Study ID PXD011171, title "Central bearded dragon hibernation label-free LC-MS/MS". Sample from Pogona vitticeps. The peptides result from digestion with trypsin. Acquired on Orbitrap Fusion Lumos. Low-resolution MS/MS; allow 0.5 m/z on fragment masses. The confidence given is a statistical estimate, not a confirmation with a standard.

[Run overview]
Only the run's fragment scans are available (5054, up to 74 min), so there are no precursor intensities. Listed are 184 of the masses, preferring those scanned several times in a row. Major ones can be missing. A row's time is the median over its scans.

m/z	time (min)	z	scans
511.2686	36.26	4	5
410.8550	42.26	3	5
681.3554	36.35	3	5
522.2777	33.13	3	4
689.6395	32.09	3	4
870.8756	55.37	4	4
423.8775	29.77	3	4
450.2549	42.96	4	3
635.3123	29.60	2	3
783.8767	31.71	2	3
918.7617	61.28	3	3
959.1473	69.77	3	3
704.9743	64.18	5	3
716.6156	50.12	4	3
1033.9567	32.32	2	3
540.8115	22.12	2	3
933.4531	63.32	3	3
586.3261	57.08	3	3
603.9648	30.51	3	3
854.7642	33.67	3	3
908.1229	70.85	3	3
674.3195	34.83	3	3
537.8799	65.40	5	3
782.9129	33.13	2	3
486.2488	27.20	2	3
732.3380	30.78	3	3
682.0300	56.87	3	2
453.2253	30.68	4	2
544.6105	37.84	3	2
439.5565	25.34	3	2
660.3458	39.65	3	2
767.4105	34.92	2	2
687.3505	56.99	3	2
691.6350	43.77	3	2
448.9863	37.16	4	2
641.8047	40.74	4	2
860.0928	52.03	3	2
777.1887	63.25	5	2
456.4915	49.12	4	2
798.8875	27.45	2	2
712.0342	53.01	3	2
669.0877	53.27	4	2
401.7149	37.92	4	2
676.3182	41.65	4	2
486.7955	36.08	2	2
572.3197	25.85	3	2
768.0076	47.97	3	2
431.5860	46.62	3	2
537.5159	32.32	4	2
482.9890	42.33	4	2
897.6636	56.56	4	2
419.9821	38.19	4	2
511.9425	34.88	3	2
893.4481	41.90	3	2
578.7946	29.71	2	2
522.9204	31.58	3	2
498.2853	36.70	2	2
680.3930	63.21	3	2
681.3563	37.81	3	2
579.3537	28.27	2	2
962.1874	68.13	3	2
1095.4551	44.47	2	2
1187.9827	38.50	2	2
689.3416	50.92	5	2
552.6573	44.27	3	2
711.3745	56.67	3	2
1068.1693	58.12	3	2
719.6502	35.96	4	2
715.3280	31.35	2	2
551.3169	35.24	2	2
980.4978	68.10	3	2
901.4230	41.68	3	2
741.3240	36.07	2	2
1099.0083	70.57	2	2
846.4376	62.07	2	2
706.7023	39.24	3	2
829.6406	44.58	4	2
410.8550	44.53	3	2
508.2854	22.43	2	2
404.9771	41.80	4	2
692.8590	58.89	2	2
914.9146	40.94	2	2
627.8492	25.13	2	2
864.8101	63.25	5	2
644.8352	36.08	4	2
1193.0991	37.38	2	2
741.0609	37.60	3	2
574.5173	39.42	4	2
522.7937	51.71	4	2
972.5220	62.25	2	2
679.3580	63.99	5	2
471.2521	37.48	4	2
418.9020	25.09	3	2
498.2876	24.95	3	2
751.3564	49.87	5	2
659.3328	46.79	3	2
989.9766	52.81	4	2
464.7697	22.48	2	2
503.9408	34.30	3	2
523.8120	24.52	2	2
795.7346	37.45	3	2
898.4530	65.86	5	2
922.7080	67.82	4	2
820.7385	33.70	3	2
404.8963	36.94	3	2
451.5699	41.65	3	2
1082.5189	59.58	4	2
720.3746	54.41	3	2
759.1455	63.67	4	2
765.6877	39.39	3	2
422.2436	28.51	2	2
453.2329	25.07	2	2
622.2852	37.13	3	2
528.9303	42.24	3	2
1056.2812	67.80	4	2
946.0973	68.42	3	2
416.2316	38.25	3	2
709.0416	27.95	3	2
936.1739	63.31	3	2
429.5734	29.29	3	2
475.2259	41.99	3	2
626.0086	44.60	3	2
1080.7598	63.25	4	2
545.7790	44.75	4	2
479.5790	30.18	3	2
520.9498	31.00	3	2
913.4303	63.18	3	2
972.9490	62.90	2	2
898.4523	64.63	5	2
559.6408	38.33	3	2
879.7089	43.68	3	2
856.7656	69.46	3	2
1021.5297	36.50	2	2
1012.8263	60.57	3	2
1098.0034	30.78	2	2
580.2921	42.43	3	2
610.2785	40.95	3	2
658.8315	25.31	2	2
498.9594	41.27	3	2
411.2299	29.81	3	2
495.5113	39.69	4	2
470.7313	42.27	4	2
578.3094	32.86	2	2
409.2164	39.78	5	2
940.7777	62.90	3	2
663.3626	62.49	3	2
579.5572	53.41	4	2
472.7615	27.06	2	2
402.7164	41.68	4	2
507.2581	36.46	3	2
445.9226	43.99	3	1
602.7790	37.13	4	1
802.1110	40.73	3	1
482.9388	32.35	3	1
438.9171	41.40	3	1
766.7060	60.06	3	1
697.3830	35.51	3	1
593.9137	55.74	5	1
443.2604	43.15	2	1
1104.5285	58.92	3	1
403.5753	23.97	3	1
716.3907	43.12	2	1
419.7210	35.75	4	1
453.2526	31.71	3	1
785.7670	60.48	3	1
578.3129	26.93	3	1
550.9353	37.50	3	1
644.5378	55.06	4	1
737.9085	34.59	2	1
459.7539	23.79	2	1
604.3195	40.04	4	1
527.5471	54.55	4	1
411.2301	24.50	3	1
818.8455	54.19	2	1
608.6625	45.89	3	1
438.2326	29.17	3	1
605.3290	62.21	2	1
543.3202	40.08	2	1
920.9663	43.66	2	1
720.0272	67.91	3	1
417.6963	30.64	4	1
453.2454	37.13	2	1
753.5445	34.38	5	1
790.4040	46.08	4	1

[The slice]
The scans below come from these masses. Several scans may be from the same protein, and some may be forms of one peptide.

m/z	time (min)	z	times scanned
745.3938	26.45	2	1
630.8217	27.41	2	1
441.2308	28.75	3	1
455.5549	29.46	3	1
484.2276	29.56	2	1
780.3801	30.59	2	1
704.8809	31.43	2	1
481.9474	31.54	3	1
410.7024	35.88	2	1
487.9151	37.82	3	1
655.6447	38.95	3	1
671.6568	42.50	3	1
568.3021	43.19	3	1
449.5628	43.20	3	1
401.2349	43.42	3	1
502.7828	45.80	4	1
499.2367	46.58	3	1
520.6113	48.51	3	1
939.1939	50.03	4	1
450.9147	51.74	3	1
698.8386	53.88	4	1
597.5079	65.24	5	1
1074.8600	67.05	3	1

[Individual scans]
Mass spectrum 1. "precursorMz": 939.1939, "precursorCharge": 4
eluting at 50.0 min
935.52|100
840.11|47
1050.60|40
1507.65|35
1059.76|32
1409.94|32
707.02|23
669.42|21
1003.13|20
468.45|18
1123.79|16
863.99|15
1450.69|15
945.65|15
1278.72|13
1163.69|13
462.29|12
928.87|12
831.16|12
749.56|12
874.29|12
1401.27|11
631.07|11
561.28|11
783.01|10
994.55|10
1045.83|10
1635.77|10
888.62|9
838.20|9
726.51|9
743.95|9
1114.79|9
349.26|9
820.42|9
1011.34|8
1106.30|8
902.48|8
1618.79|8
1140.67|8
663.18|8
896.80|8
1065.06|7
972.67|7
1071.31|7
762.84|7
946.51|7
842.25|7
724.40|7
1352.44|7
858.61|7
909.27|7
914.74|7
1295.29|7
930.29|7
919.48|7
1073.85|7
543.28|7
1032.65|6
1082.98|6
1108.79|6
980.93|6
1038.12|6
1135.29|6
Candidate: unassigned

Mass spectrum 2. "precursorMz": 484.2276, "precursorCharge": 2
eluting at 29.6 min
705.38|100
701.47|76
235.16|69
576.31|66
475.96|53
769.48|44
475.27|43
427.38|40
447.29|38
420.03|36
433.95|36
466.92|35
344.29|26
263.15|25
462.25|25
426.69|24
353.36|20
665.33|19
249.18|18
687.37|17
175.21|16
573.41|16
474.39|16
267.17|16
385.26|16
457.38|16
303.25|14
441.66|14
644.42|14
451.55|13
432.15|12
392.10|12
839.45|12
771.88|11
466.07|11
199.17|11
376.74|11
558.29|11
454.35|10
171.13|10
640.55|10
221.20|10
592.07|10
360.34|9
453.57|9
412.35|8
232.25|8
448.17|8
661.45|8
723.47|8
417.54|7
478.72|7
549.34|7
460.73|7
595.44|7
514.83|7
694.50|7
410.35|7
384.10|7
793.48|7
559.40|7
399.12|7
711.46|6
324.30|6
Candidate: DFEESKGR
Chance of being right: 0.99
Runners-up: none found
From: Nebulette isoform X10 (NEBL, A0ABM5GNG1)
Matched peaks:
175.21  y1
232.25  y2
235.16  a2
263.15  b2
353.36  y6++
360.34  y3
392.10  b3
426.69  y7++
447.29  y4
448.17  y4 13C
475.27  precursor-H2O++
558.29  y5-H2O
576.31  y5
687.37  y6-H2O
705.38  y6
793.48  b7

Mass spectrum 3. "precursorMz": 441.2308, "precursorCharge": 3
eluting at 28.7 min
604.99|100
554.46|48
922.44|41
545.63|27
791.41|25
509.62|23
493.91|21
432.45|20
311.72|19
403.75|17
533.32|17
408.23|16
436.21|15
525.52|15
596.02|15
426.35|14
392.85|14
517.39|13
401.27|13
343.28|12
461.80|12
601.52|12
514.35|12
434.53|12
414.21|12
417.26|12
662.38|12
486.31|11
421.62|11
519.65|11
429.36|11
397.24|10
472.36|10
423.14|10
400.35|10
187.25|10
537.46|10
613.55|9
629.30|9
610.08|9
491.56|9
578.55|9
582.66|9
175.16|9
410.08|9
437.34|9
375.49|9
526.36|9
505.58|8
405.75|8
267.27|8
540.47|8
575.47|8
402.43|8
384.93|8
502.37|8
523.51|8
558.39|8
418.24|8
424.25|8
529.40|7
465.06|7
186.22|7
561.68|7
Candidate: ITGKMEETKER
Chance of being right: 0.99
Runners-up: none found
From: Protein FAM210A (FAM210A, A0A6J0TMJ1)
Matched peaks:
175.16  y1
187.25  a2
267.27  y4++
400.35  b4
414.21  y3-H2O
432.45  y3
461.80  y7++
533.32  y4
554.46  y9++
604.99  y10++
662.38  y5
791.41  y6
922.44  y7

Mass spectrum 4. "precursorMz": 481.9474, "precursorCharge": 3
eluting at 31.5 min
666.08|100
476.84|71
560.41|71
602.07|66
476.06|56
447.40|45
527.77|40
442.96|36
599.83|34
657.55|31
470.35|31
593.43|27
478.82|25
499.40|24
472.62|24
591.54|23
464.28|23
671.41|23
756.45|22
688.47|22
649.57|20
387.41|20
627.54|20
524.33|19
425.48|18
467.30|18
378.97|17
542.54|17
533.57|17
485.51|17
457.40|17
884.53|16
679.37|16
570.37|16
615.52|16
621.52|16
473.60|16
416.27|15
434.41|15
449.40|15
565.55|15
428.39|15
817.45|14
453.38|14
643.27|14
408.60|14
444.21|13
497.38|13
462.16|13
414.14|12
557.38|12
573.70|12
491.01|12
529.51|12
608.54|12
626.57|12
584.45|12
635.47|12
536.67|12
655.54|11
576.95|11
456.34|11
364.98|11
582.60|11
Candidate: LKRTQEQISNVK
Chance of being right: 0.99
Runners-up: none found
From: Nebulette isoform X10 (NEBL, A0ABM5GNG1)
Matched peaks:
378.97  b6++
442.96  b7++
447.40  y4
476.06  precursor-H2O+++
499.40  b4 or b8++
560.41  y5
599.83  b10++
602.07  y10++
627.54  b5
649.57  b11++
666.08  y11++
688.47  y6
756.45  b6
817.45  y7
884.53  b7

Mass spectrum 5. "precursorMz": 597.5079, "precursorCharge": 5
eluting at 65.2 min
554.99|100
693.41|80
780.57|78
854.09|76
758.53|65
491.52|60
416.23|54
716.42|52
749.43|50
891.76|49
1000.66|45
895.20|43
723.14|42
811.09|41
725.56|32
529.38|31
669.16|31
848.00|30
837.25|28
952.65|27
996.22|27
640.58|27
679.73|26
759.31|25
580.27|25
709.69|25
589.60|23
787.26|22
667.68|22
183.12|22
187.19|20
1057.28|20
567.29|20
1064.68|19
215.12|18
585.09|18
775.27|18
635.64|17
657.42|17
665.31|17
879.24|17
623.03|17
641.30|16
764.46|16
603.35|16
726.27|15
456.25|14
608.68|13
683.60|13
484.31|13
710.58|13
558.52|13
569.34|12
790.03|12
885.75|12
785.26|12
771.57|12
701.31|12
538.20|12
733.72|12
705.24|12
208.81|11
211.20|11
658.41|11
Candidate: LTPLEAC(cam)AHSFFDELRDPNIKLPSGR
Chance of being right: 0.99
Runners-up: none found
From: Glycogen synthase kinase-3 beta (GSK3B, A0ABM5FQZ5)
Matched peaks:
187.19  a2
208.81  y4++
215.12  b2
416.23  y4
491.52  y9++
529.38  y5
635.64  y16+++
657.42  y6
683.60  y12++
785.26  b7
787.26  y20+++
811.09  y21+++
854.09  y22+++
879.24  y15++
891.76  y23+++
952.65  y16++
996.22  y17++
1064.68  y18++

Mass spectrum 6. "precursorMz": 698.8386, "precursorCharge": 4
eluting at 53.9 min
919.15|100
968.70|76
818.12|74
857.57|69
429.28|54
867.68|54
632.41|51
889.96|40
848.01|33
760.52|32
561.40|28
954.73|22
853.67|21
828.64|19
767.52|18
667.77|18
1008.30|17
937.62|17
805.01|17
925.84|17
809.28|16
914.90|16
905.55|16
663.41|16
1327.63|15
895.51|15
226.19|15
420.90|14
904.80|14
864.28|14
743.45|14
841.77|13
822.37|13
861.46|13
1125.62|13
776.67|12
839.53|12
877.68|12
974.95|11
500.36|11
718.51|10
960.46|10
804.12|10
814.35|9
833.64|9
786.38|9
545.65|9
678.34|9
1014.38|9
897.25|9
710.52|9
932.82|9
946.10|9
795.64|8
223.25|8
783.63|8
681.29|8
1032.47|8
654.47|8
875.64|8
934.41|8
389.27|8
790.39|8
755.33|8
Candidate: SDPGWERADSLLHSGGGNVPQAGSLER
Chance of being right: 0.99
Runners-up: none found
From: non-specific serine/threonine protein kinase (MINK1, A0ABM5EJS6)
Matched peaks:
429.28  y8++
561.40  y5
632.41  y6
654.47  b6-H2O
743.45  y7-NH3
760.52  y7
767.52  b14-H2O++
776.67  b14++
790.39  y16++
805.01  b15++
833.64  b16++
839.53  y8-H2O
857.57  y8
864.28  y25+++
889.96  y18++
919.15  b18++
968.70  b19++
1008.30  b20-H2O++
1014.38  b9
1125.62  y22++
1327.63  b12

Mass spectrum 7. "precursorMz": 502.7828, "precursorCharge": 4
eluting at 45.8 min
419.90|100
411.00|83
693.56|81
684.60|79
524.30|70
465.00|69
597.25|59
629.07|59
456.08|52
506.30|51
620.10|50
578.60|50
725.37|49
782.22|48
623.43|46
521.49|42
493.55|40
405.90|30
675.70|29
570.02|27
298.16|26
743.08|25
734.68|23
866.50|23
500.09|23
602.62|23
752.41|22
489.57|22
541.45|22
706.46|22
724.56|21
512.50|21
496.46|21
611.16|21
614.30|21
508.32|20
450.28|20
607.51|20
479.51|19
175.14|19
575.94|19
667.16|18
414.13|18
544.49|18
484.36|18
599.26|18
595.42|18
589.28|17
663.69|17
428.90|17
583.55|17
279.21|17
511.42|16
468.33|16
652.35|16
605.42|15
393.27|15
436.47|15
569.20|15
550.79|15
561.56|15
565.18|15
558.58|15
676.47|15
Candidate: HSVSIVETNLGVGRIDRR
Chance of being right: 0.99
Runners-up: none found
From: Rap guanine nucleotide exchange factor 2 (RAPGEF2, A0A6J0SL10)
Matched peaks:
175.14  y1
393.27  b4-H2O
419.90  y11+++
436.47  y7++
465.00  y8++
484.36  b9++
506.30  b5-H2O
521.49  y9++
524.30  b5
578.60  y10++
605.42  b6-H2O
623.43  b6
629.07  y11++
693.56  y12++
725.37  b14++
743.08  y13++
752.41  b7
782.22  b15++

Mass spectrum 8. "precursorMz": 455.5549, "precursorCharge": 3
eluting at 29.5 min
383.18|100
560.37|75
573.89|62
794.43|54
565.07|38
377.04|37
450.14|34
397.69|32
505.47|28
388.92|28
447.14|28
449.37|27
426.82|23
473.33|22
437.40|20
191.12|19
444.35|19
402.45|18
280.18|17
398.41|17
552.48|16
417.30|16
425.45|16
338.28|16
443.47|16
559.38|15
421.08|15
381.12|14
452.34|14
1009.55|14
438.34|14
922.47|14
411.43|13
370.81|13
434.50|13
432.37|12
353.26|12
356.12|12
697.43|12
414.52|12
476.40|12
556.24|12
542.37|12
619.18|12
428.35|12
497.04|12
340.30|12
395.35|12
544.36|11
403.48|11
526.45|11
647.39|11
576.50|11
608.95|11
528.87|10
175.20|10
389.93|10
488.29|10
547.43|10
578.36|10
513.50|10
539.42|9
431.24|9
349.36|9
Candidate: SMHSQPHSANLR
Chance of being right: 0.99
Runners-up: none found
From: Nebulette isoform X10 (NEBL, A0ABM5GNG1)
Matched peaks:
175.20  y1
191.12  a2
349.36  y6++
356.12  b3
383.18  y10+++
397.69  y7++ or b11+++
473.33  y4
505.47  y9++
539.42  b10++
542.37  y5-H2O
560.37  y5
565.07  y10-H2O++
573.89  y10++
697.43  y6
794.43  y7
922.47  y8
1009.55  y9

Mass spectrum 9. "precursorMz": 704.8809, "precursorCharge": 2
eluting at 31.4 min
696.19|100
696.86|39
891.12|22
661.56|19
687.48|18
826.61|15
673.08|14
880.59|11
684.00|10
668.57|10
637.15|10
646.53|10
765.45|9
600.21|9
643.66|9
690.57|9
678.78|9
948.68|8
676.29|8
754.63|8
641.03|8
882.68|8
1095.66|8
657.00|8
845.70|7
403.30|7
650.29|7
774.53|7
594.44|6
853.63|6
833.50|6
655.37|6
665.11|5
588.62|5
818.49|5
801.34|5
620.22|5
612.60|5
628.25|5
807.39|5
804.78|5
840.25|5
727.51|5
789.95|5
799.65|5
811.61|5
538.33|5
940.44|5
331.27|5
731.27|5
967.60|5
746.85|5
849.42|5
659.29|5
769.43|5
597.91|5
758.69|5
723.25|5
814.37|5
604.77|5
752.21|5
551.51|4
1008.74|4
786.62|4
Candidate: QGQSKDKVIYSR
Chance of being right: 0.99
Runners-up: none found
From: SNW domain-containing protein 1 (SNW1, A0A6J0TND2)
Matched peaks:
538.33  y4
637.15  y5
696.19  precursor-H2O++
696.86  precursor-NH3++
765.45  y6
880.59  y7
967.60  b9-NH3
1008.74  y8
1095.66  y9

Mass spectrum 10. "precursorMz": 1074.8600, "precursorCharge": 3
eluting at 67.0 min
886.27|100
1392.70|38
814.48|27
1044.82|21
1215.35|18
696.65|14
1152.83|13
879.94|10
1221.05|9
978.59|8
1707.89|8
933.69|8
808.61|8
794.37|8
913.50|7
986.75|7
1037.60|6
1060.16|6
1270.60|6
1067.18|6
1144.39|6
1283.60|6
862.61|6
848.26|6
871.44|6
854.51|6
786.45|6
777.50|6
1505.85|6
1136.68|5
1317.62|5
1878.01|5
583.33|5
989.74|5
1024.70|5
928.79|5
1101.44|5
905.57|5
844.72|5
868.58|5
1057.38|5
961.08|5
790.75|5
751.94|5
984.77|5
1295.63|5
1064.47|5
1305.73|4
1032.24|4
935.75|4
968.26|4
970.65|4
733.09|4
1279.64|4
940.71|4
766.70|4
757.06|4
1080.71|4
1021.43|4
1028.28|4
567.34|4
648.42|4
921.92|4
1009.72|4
Candidate: VYC(cam)ENQPMLPIGLSDIPGEAMVKLYC(cam)PK
Chance of being right: 0.90
Runners-up: none found
From: Casein kinase II subunit beta (CSNK2B, A0A6J0SCQ0)
Matched peaks:
567.34  y4
696.65  y19+++ or y12++
794.37  b6
808.61  y6
854.51  y15++
886.27  b24+++
1044.82  y19++
1215.35  y22++
1295.63  y11
1392.70  y12
1505.85  y13
1707.89  y15
1878.01  y17

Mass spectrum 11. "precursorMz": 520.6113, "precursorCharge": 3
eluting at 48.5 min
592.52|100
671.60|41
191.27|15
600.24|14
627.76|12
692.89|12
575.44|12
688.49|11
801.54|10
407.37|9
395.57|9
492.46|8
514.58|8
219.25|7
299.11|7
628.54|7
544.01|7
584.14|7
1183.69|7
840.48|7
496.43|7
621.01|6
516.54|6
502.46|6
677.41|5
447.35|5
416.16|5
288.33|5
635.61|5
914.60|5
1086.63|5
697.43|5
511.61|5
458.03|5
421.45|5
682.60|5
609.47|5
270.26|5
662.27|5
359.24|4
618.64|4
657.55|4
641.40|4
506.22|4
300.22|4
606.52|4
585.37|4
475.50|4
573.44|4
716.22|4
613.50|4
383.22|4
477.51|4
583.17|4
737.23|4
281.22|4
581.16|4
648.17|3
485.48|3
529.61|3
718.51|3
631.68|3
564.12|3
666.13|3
Candidate: SMSAPGDLLIKQGSR
Chance of being right: 0.99
Runners-up: none found
From: Calcium/calmodulin-dependent protein kinase kinase 1 isoform X1 (CAMKK1, A0ABM5EN35)
Matched peaks:
191.27  a2
219.25  b2
359.24  b4-H2O
395.57  y11+++
447.35  y4
458.03  y8++
544.01  y10++
575.44  y5
592.52  y11++
627.76  y12++
671.60  y13++
688.49  y6
801.54  y7
914.60  y8
1086.63  y10
1183.69  y11

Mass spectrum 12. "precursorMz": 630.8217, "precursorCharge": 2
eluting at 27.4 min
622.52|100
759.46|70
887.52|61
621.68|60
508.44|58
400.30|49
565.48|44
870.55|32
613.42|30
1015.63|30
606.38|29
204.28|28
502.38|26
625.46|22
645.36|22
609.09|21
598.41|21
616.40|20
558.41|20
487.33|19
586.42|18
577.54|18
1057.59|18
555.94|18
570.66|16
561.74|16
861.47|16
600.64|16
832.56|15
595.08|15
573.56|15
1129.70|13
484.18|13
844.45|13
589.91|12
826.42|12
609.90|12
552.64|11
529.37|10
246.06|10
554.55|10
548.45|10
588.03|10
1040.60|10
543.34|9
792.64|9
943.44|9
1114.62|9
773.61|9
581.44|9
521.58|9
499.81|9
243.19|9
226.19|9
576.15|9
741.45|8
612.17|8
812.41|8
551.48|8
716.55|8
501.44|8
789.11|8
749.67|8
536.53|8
Candidate: MNKQNSASPVGK
Chance of being right: 0.99
Runners-up: none found
From: non-specific serine/threonine protein kinase (MINK1, A0ABM5EJS6)
Matched peaks:
204.28  y2
246.06  b2
400.30  y4
487.33  y5
502.38  b4
508.44  y10++
558.41  y6
565.48  y11++
598.41  b5-H2O
616.40  b5
621.68  precursor-H2O++
645.36  y7
741.45  y8-H2O
759.46  y8
844.45  b8-NH3
861.47  b8
870.55  y9-NH3
887.52  y9
1015.63  y10
1040.60  b10-NH3
1057.59  b10
1114.62  b11
1129.70  y11

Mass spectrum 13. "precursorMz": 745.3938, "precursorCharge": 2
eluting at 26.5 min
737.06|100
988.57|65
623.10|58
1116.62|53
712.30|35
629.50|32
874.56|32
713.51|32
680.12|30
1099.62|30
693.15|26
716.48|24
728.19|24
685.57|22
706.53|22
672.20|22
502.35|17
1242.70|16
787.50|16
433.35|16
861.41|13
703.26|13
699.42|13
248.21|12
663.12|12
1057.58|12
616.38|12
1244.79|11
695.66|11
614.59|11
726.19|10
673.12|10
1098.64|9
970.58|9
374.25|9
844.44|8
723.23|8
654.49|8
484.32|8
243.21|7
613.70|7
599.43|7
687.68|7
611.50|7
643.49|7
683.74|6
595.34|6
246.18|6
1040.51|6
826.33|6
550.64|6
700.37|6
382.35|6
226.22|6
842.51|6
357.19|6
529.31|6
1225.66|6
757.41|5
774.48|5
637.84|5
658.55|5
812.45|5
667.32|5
Relative to scan 12, the neutral mass is about 229.14 Da heavier. The peaks in common include that scan's b2, b4, b5, b8 and b10. Moved by the same mass: scan 12's y2 to 433.35 (y4 here), y4 to 629.50 (y6 here), y5 to 716.48 (y7 here), y6 to 787.50 (y8 here), y7 to 874.56 (y9 here).
Candidate: MNKQNSASPVGKTK
Chance of being right: 0.99
Runners-up: none found
From: non-specific serine/threonine protein kinase (MINK1, A0ABM5EJS6)
Matched peaks:
246.18  b2
248.21  y2
357.19  b3-NH3
374.25  b3
433.35  y4
484.32  b4-H2O
502.35  b4
529.31  b10++
599.43  b5-NH3
611.50  y6-H2O
616.38  b5
623.10  y12++
629.50  y6
680.12  y13++
699.42  y7-NH3
700.37  y7-NH3 13C
703.26  b6
716.48  y7
757.41  b7-NH3
774.48  b7
787.50  y8
844.44  b8-NH3
861.41  b8
874.56  y9
970.58  y10-H2O
988.57  y10
1040.51  b10-NH3
1057.58  b10
1098.64  y11-H2O
1099.62  y11-NH3
1116.62  y11
1225.66  b12-NH3
1242.70  b12
1244.79  y12

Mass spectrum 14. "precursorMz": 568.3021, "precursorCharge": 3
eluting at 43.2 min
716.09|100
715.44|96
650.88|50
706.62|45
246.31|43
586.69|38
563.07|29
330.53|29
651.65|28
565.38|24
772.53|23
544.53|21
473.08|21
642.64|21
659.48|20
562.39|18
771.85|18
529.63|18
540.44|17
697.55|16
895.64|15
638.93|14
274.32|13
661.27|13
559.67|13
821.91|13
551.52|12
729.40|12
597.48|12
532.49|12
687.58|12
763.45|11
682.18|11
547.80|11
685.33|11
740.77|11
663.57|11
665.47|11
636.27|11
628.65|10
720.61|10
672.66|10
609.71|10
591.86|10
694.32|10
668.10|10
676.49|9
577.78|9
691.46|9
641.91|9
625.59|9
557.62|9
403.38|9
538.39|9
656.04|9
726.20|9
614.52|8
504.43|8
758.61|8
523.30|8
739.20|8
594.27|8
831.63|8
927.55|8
Candidate: C(cam)LEENLGIDKRVTR
Chance of being right: 0.99
Runners-up: none found
From: Amino acid transporter (SLC1A2, A0A6J0SUA3)
Matched peaks:
246.31  a2
473.08  y8++
529.63  y9++
586.69  y10++ or b10++
650.88  y11++
659.48  y5
706.62  y12-H2O++
715.44  y12++
771.85  y13++

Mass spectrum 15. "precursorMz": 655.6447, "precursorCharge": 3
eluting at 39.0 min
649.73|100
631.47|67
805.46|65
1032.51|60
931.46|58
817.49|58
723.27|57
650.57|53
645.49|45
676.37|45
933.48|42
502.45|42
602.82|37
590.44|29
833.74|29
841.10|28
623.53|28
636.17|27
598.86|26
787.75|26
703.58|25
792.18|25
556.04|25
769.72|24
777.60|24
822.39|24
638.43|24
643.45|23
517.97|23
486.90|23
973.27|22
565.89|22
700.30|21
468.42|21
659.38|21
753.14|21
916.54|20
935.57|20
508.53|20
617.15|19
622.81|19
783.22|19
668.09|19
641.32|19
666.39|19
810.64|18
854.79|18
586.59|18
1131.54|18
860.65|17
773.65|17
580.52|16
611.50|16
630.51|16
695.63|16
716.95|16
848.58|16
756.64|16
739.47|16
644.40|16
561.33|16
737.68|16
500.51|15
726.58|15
Candidate: RQFEDEKTNWEAQQR
Chance of being right: 0.99
Runners-up: none found
From: Septin (SEPTIN7, A0ABM5GQE5)
Matched peaks:
502.45  y4
517.97  b8++
561.33  b4
631.47  y5
645.49  y10++
649.73  precursor-H2O+++
668.09  b10++
676.37  b5
805.46  b6
817.49  y6
841.10  y13++
931.46  y7
933.48  b7
1032.51  y8

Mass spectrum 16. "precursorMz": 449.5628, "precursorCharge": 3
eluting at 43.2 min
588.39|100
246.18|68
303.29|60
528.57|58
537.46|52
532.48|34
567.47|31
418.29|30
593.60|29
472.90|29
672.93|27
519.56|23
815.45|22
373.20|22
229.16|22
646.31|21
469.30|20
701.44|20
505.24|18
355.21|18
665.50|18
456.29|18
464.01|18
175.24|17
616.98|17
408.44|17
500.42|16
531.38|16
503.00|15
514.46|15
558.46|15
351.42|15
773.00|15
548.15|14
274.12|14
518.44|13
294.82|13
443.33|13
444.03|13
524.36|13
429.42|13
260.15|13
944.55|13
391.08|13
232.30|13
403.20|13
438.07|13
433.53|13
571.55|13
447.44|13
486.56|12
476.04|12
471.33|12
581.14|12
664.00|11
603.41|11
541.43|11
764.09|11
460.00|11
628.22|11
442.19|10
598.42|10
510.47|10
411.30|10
Compared with scan 14, the neutral mass is about 356.22 Da lighter. Shifted by that mass, divided by the ion's charge: scan 14's y5 to 303.29 (y2 here), y8++ to 294.82 (y5++ here), y9++ to 351.42 (y6++ here), y11++ to 472.90 (y8++ here), y12++ to 537.46 (y9++ here).
Candidate: C(cam)LEENLGIDKR
Chance of being right: 0.99
Runners-up: none found
From: Amino acid transporter (SLC1A2, A0A6J0SUA3)
Matched peaks:
175.24  y1
246.18  a2
274.12  b2
294.82  y5++
303.29  y2
351.42  y6++
403.20  b3
408.44  y7++
418.29  y3
472.90  y8++
528.57  y9-H2O++
531.38  y4
537.46  y9++
588.39  y5
646.31  b5
701.44  y6
815.45  y7
944.55  y8

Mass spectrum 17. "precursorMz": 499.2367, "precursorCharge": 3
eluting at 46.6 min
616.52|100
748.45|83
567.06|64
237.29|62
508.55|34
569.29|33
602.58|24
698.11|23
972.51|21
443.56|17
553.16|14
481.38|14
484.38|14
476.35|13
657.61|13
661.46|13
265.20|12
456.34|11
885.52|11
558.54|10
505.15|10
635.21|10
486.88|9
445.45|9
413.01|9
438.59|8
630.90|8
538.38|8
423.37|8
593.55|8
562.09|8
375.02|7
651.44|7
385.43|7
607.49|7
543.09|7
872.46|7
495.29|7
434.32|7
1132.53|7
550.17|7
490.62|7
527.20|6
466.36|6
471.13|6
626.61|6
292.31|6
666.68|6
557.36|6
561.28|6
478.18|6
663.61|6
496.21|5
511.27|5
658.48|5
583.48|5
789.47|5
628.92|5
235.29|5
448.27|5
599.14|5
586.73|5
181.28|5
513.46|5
Candidate: TYVC(cam)SHPLDRTF
Chance of being right: 0.99
Runners-up: none found
From: Complex I assembly factor ACAD9, mitochondrial (ACAD9, A0A6J0U7A6)
Matched peaks:
237.29  a2
265.20  b2
434.32  y7-H2O++
443.56  y7++
486.88  y8++
538.38  y4
567.06  y9++
616.52  y10++
651.44  y5
698.11  y11++
748.45  y6
885.52  y7
972.51  y8
1132.53  y9

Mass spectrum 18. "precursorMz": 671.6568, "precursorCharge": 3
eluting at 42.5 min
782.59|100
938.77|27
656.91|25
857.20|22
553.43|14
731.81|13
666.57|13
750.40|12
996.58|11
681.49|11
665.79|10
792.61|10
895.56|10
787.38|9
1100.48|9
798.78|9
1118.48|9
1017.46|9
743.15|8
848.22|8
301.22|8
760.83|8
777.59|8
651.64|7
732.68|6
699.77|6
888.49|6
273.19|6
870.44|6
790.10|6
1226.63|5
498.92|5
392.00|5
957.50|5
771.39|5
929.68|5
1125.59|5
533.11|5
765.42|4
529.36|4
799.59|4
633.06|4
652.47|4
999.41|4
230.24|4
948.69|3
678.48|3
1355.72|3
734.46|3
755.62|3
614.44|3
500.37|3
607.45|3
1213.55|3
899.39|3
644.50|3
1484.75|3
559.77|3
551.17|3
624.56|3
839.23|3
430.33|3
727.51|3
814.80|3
Candidate: HYEVEETETITKSYQR
Chance of being right: 0.99
Runners-up: none found
From: Caldesmon isoform X1 (CALD1, A0A6J0V6C4)
Matched peaks:
273.19  a2
301.22  b2
430.33  b3
498.92  y8++
500.37  b8-H2O++
529.36  b4
553.43  y4
559.77  b9++
607.45  b10-H2O++
665.79  precursor-H2O+++
678.48  y11++
681.49  y5
743.15  y12++
782.59  y6
787.38  b6
792.61  y13++
857.20  y14++
870.44  b7-H2O
888.49  b7
895.56  y7
938.77  y15++
996.58  y8
999.41  b8-H2O
1017.46  b8
1100.48  b9-H2O
1118.48  b9
1125.59  y9
1213.55  b10-H2O
1226.63  y10
1355.72  y11
1484.75  y12

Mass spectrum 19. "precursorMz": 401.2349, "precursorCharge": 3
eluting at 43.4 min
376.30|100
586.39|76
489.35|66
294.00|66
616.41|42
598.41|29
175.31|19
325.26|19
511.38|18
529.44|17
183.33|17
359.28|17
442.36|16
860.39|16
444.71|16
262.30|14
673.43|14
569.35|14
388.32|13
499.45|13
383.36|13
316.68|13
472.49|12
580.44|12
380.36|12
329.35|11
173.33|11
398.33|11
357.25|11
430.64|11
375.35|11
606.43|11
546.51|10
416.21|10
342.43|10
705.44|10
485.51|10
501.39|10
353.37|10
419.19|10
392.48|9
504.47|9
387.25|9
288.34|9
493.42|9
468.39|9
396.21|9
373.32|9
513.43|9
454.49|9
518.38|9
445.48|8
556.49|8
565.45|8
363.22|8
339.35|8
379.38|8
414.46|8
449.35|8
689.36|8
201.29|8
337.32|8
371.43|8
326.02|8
Candidate: KLSLSSPINSR
Chance of being right: 0.99
Runners-up: none found
From: Ras-specific guanine nucleotide-releasing factor 2 isoform X1 (RASGRF2, A0A6J0TEH8)
Matched peaks:
175.31  y1
262.30  y2
294.00  y5++
329.35  b3
337.32  y6++
357.25  b7++
376.30  y3
442.36  b4
489.35  y4
511.38  b5-H2O
529.44  b5
586.39  y5
598.41  b6-H2O
616.41  b6
673.43  y6

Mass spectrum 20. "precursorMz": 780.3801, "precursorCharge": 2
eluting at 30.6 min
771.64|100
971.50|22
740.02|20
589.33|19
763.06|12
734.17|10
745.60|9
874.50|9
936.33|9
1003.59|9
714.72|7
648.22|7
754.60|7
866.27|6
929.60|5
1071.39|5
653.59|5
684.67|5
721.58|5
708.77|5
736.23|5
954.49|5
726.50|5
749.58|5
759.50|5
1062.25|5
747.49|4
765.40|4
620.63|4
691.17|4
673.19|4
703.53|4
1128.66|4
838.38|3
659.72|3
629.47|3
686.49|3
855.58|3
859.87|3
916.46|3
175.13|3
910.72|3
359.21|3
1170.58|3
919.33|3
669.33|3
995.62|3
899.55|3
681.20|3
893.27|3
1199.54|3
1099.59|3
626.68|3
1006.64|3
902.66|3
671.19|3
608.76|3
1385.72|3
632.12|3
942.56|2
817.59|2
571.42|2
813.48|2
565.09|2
Candidate: QSQGREGLDQAQSR
Chance of being right: 0.99
Runners-up: none found
From: Rap guanine nucleotide exchange factor 2 (RAPGEF2, A0A6J0SL10)
Matched peaks:
175.13  y1
589.33  y5
669.33  b6-NH3
726.50  b7-NH3
771.64  precursor-H2O++
817.59  y7
838.38  b8-H2O
874.50  y8
954.49  b9-NH3
971.50  b9
1003.59  y9
1099.59  b10
1170.58  b11
1199.54  y11-NH3
1385.72  b13

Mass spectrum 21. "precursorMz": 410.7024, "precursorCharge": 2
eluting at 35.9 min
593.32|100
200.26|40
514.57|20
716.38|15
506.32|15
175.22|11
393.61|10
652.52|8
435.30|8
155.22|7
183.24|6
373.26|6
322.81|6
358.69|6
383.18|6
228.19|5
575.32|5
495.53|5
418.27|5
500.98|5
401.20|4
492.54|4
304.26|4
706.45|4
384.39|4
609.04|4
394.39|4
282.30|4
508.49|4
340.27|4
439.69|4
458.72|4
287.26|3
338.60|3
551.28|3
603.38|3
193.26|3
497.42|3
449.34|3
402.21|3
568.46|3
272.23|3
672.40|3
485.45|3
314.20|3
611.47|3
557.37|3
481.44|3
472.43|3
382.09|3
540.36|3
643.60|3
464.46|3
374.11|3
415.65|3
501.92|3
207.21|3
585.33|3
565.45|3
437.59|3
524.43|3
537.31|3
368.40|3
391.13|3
Candidate: NISAMER
Chance of being right: 0.99
Runners-up: none found
From: Actin-related protein 2/3 complex subunit (ARPC1A, A0A6J0UUJ3)
Matched peaks:
175.22  y1
200.26  a2
228.19  b2
304.26  y2
418.27  y3-NH3
435.30  y3
506.32  y4
575.32  y5-H2O
593.32  y5
706.45  y6

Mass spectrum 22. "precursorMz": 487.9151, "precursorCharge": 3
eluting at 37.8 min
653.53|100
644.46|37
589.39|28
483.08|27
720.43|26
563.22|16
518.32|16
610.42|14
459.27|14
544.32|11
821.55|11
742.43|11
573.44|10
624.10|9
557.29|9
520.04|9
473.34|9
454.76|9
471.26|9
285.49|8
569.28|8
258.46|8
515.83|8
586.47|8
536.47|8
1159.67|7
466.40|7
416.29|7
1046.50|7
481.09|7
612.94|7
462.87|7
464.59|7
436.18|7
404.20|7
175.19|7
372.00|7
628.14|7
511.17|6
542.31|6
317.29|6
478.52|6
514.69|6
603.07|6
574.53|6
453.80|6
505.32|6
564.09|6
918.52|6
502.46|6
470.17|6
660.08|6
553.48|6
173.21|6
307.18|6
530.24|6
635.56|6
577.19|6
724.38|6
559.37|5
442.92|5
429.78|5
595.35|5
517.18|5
Candidate: GVC(cam)RAPTMANSGIK
Chance of being right: 0.99
Runners-up: none found
From: Aminoacyl tRNA synthase complex-interacting multifunctional protein 1 isoform X3 (AIMP1, A0A6J0TWQ3)
Matched peaks:
473.34  b4
518.32  y5
544.32  b5
573.44  b11++ or y11++
589.39  y6
644.46  y12-H2O++
653.53  y12++
720.43  y7
724.38  b7-H2O
742.43  b7
821.55  y8
918.52  y9

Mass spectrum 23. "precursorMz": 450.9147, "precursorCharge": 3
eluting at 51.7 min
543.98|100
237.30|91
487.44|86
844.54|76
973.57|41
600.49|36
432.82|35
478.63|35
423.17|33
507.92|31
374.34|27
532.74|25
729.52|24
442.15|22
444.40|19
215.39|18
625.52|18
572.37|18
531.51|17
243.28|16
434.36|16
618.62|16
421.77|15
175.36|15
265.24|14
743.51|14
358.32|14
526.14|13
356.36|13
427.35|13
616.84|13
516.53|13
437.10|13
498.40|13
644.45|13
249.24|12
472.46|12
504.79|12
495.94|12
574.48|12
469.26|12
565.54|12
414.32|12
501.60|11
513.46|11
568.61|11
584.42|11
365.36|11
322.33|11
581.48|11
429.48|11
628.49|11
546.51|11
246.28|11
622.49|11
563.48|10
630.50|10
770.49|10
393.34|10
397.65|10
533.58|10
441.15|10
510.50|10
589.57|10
Candidate: TYLEDELIKAR
Chance of being right: 0.99
Runners-up: none found
From: Kinase (ITPKB, A0A6J0V0A1)
Matched peaks:
237.30  a2
246.28  y2
265.24  b2
365.36  y6++
374.34  y3
423.17  y7++
432.82  b7++
487.44  y4
543.98  y9++
600.49  y5
625.52  y10++
729.52  y6
844.54  y7
973.57  y8

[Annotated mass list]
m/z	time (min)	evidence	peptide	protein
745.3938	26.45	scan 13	MNKQNSASPVGKTK	MINK1
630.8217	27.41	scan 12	MNKQNSASPVGK	MINK1
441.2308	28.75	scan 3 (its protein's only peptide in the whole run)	ITGKMEETKER	FAM210A (rests on one peptide)
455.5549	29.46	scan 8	SMHSQPHSANLR	NEBL
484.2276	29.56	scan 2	DFEESKGR	NEBL
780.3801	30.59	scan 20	QSQGREGLDQAQSR	RAPGEF2
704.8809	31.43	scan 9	QGQSKDKVIYSR	SNW1
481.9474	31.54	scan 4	LKRTQEQISNVK	NEBL
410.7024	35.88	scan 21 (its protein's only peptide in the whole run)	NISAMER	ARPC1A (rests on one peptide)
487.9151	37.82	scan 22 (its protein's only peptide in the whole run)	GVC(cam)RAPTMANSGIK	AIMP1 (rests on one peptide)
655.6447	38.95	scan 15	RQFEDEKTNWEAQQR	SEPTIN7
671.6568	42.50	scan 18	HYEVEETETITKSYQR	CALD1
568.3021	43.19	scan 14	C(cam)LEENLGIDKRVTR	SLC1A2
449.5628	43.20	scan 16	C(cam)LEENLGIDKR	SLC1A2
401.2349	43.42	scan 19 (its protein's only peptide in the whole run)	KLSLSSPINSR	RASGRF2 (rests on one peptide)
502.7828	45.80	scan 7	HSVSIVETNLGVGRIDRR	RAPGEF2
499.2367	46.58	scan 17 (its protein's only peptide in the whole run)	TYVC(cam)SHPLDRTF	ACAD9 (rests on one peptide)
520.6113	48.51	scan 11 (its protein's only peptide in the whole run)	SMSAPGDLLIKQGSR	CAMKK1 (rests on one peptide)
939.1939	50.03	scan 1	unassigned	-
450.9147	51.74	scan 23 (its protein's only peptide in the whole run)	TYLEDELIKAR	ITPKB (rests on one peptide)
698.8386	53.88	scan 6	SDPGWERADSLLHSGGGNVPQAGSLER	MINK1
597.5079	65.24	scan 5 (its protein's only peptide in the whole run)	LTPLEAC(cam)AHSFFDELRDPNIKLPSGR	GSK3B (rests on one peptide)
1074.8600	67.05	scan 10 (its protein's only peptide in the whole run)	VYC(cam)ENQPMLPIGLSDIPGEAMVKLYC(cam)PK	CSNK2B (rests on one peptide)

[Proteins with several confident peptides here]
- Scans 2, 4 and 8: 3 peptides of Nebulette isoform X10 (NEBL, A0ABM5GNG1). These scans cover residues 89-96, 110-121 and 285-296 of its 353 residues.
- Scans 6, 12 and 13: 3 peptides of non-specific serine/threonine protein kinase (MINK1, A0ABM5EJS6). These scans cover residues 557-570 and 794-820 of its 1400 residues.
- Scans 7 and 20: 2 peptides of Rap guanine nucleotide exchange factor 2 (RAPGEF2, A0A6J0SL10). These scans cover residues 1328-1345 and 1463-1476 of its 1651 residues.
- Scans 14 and 16: 2 peptides of Amino acid transporter (SLC1A2, A0A6J0SUA3). These scans cover residues 372-385 of its 573 residues.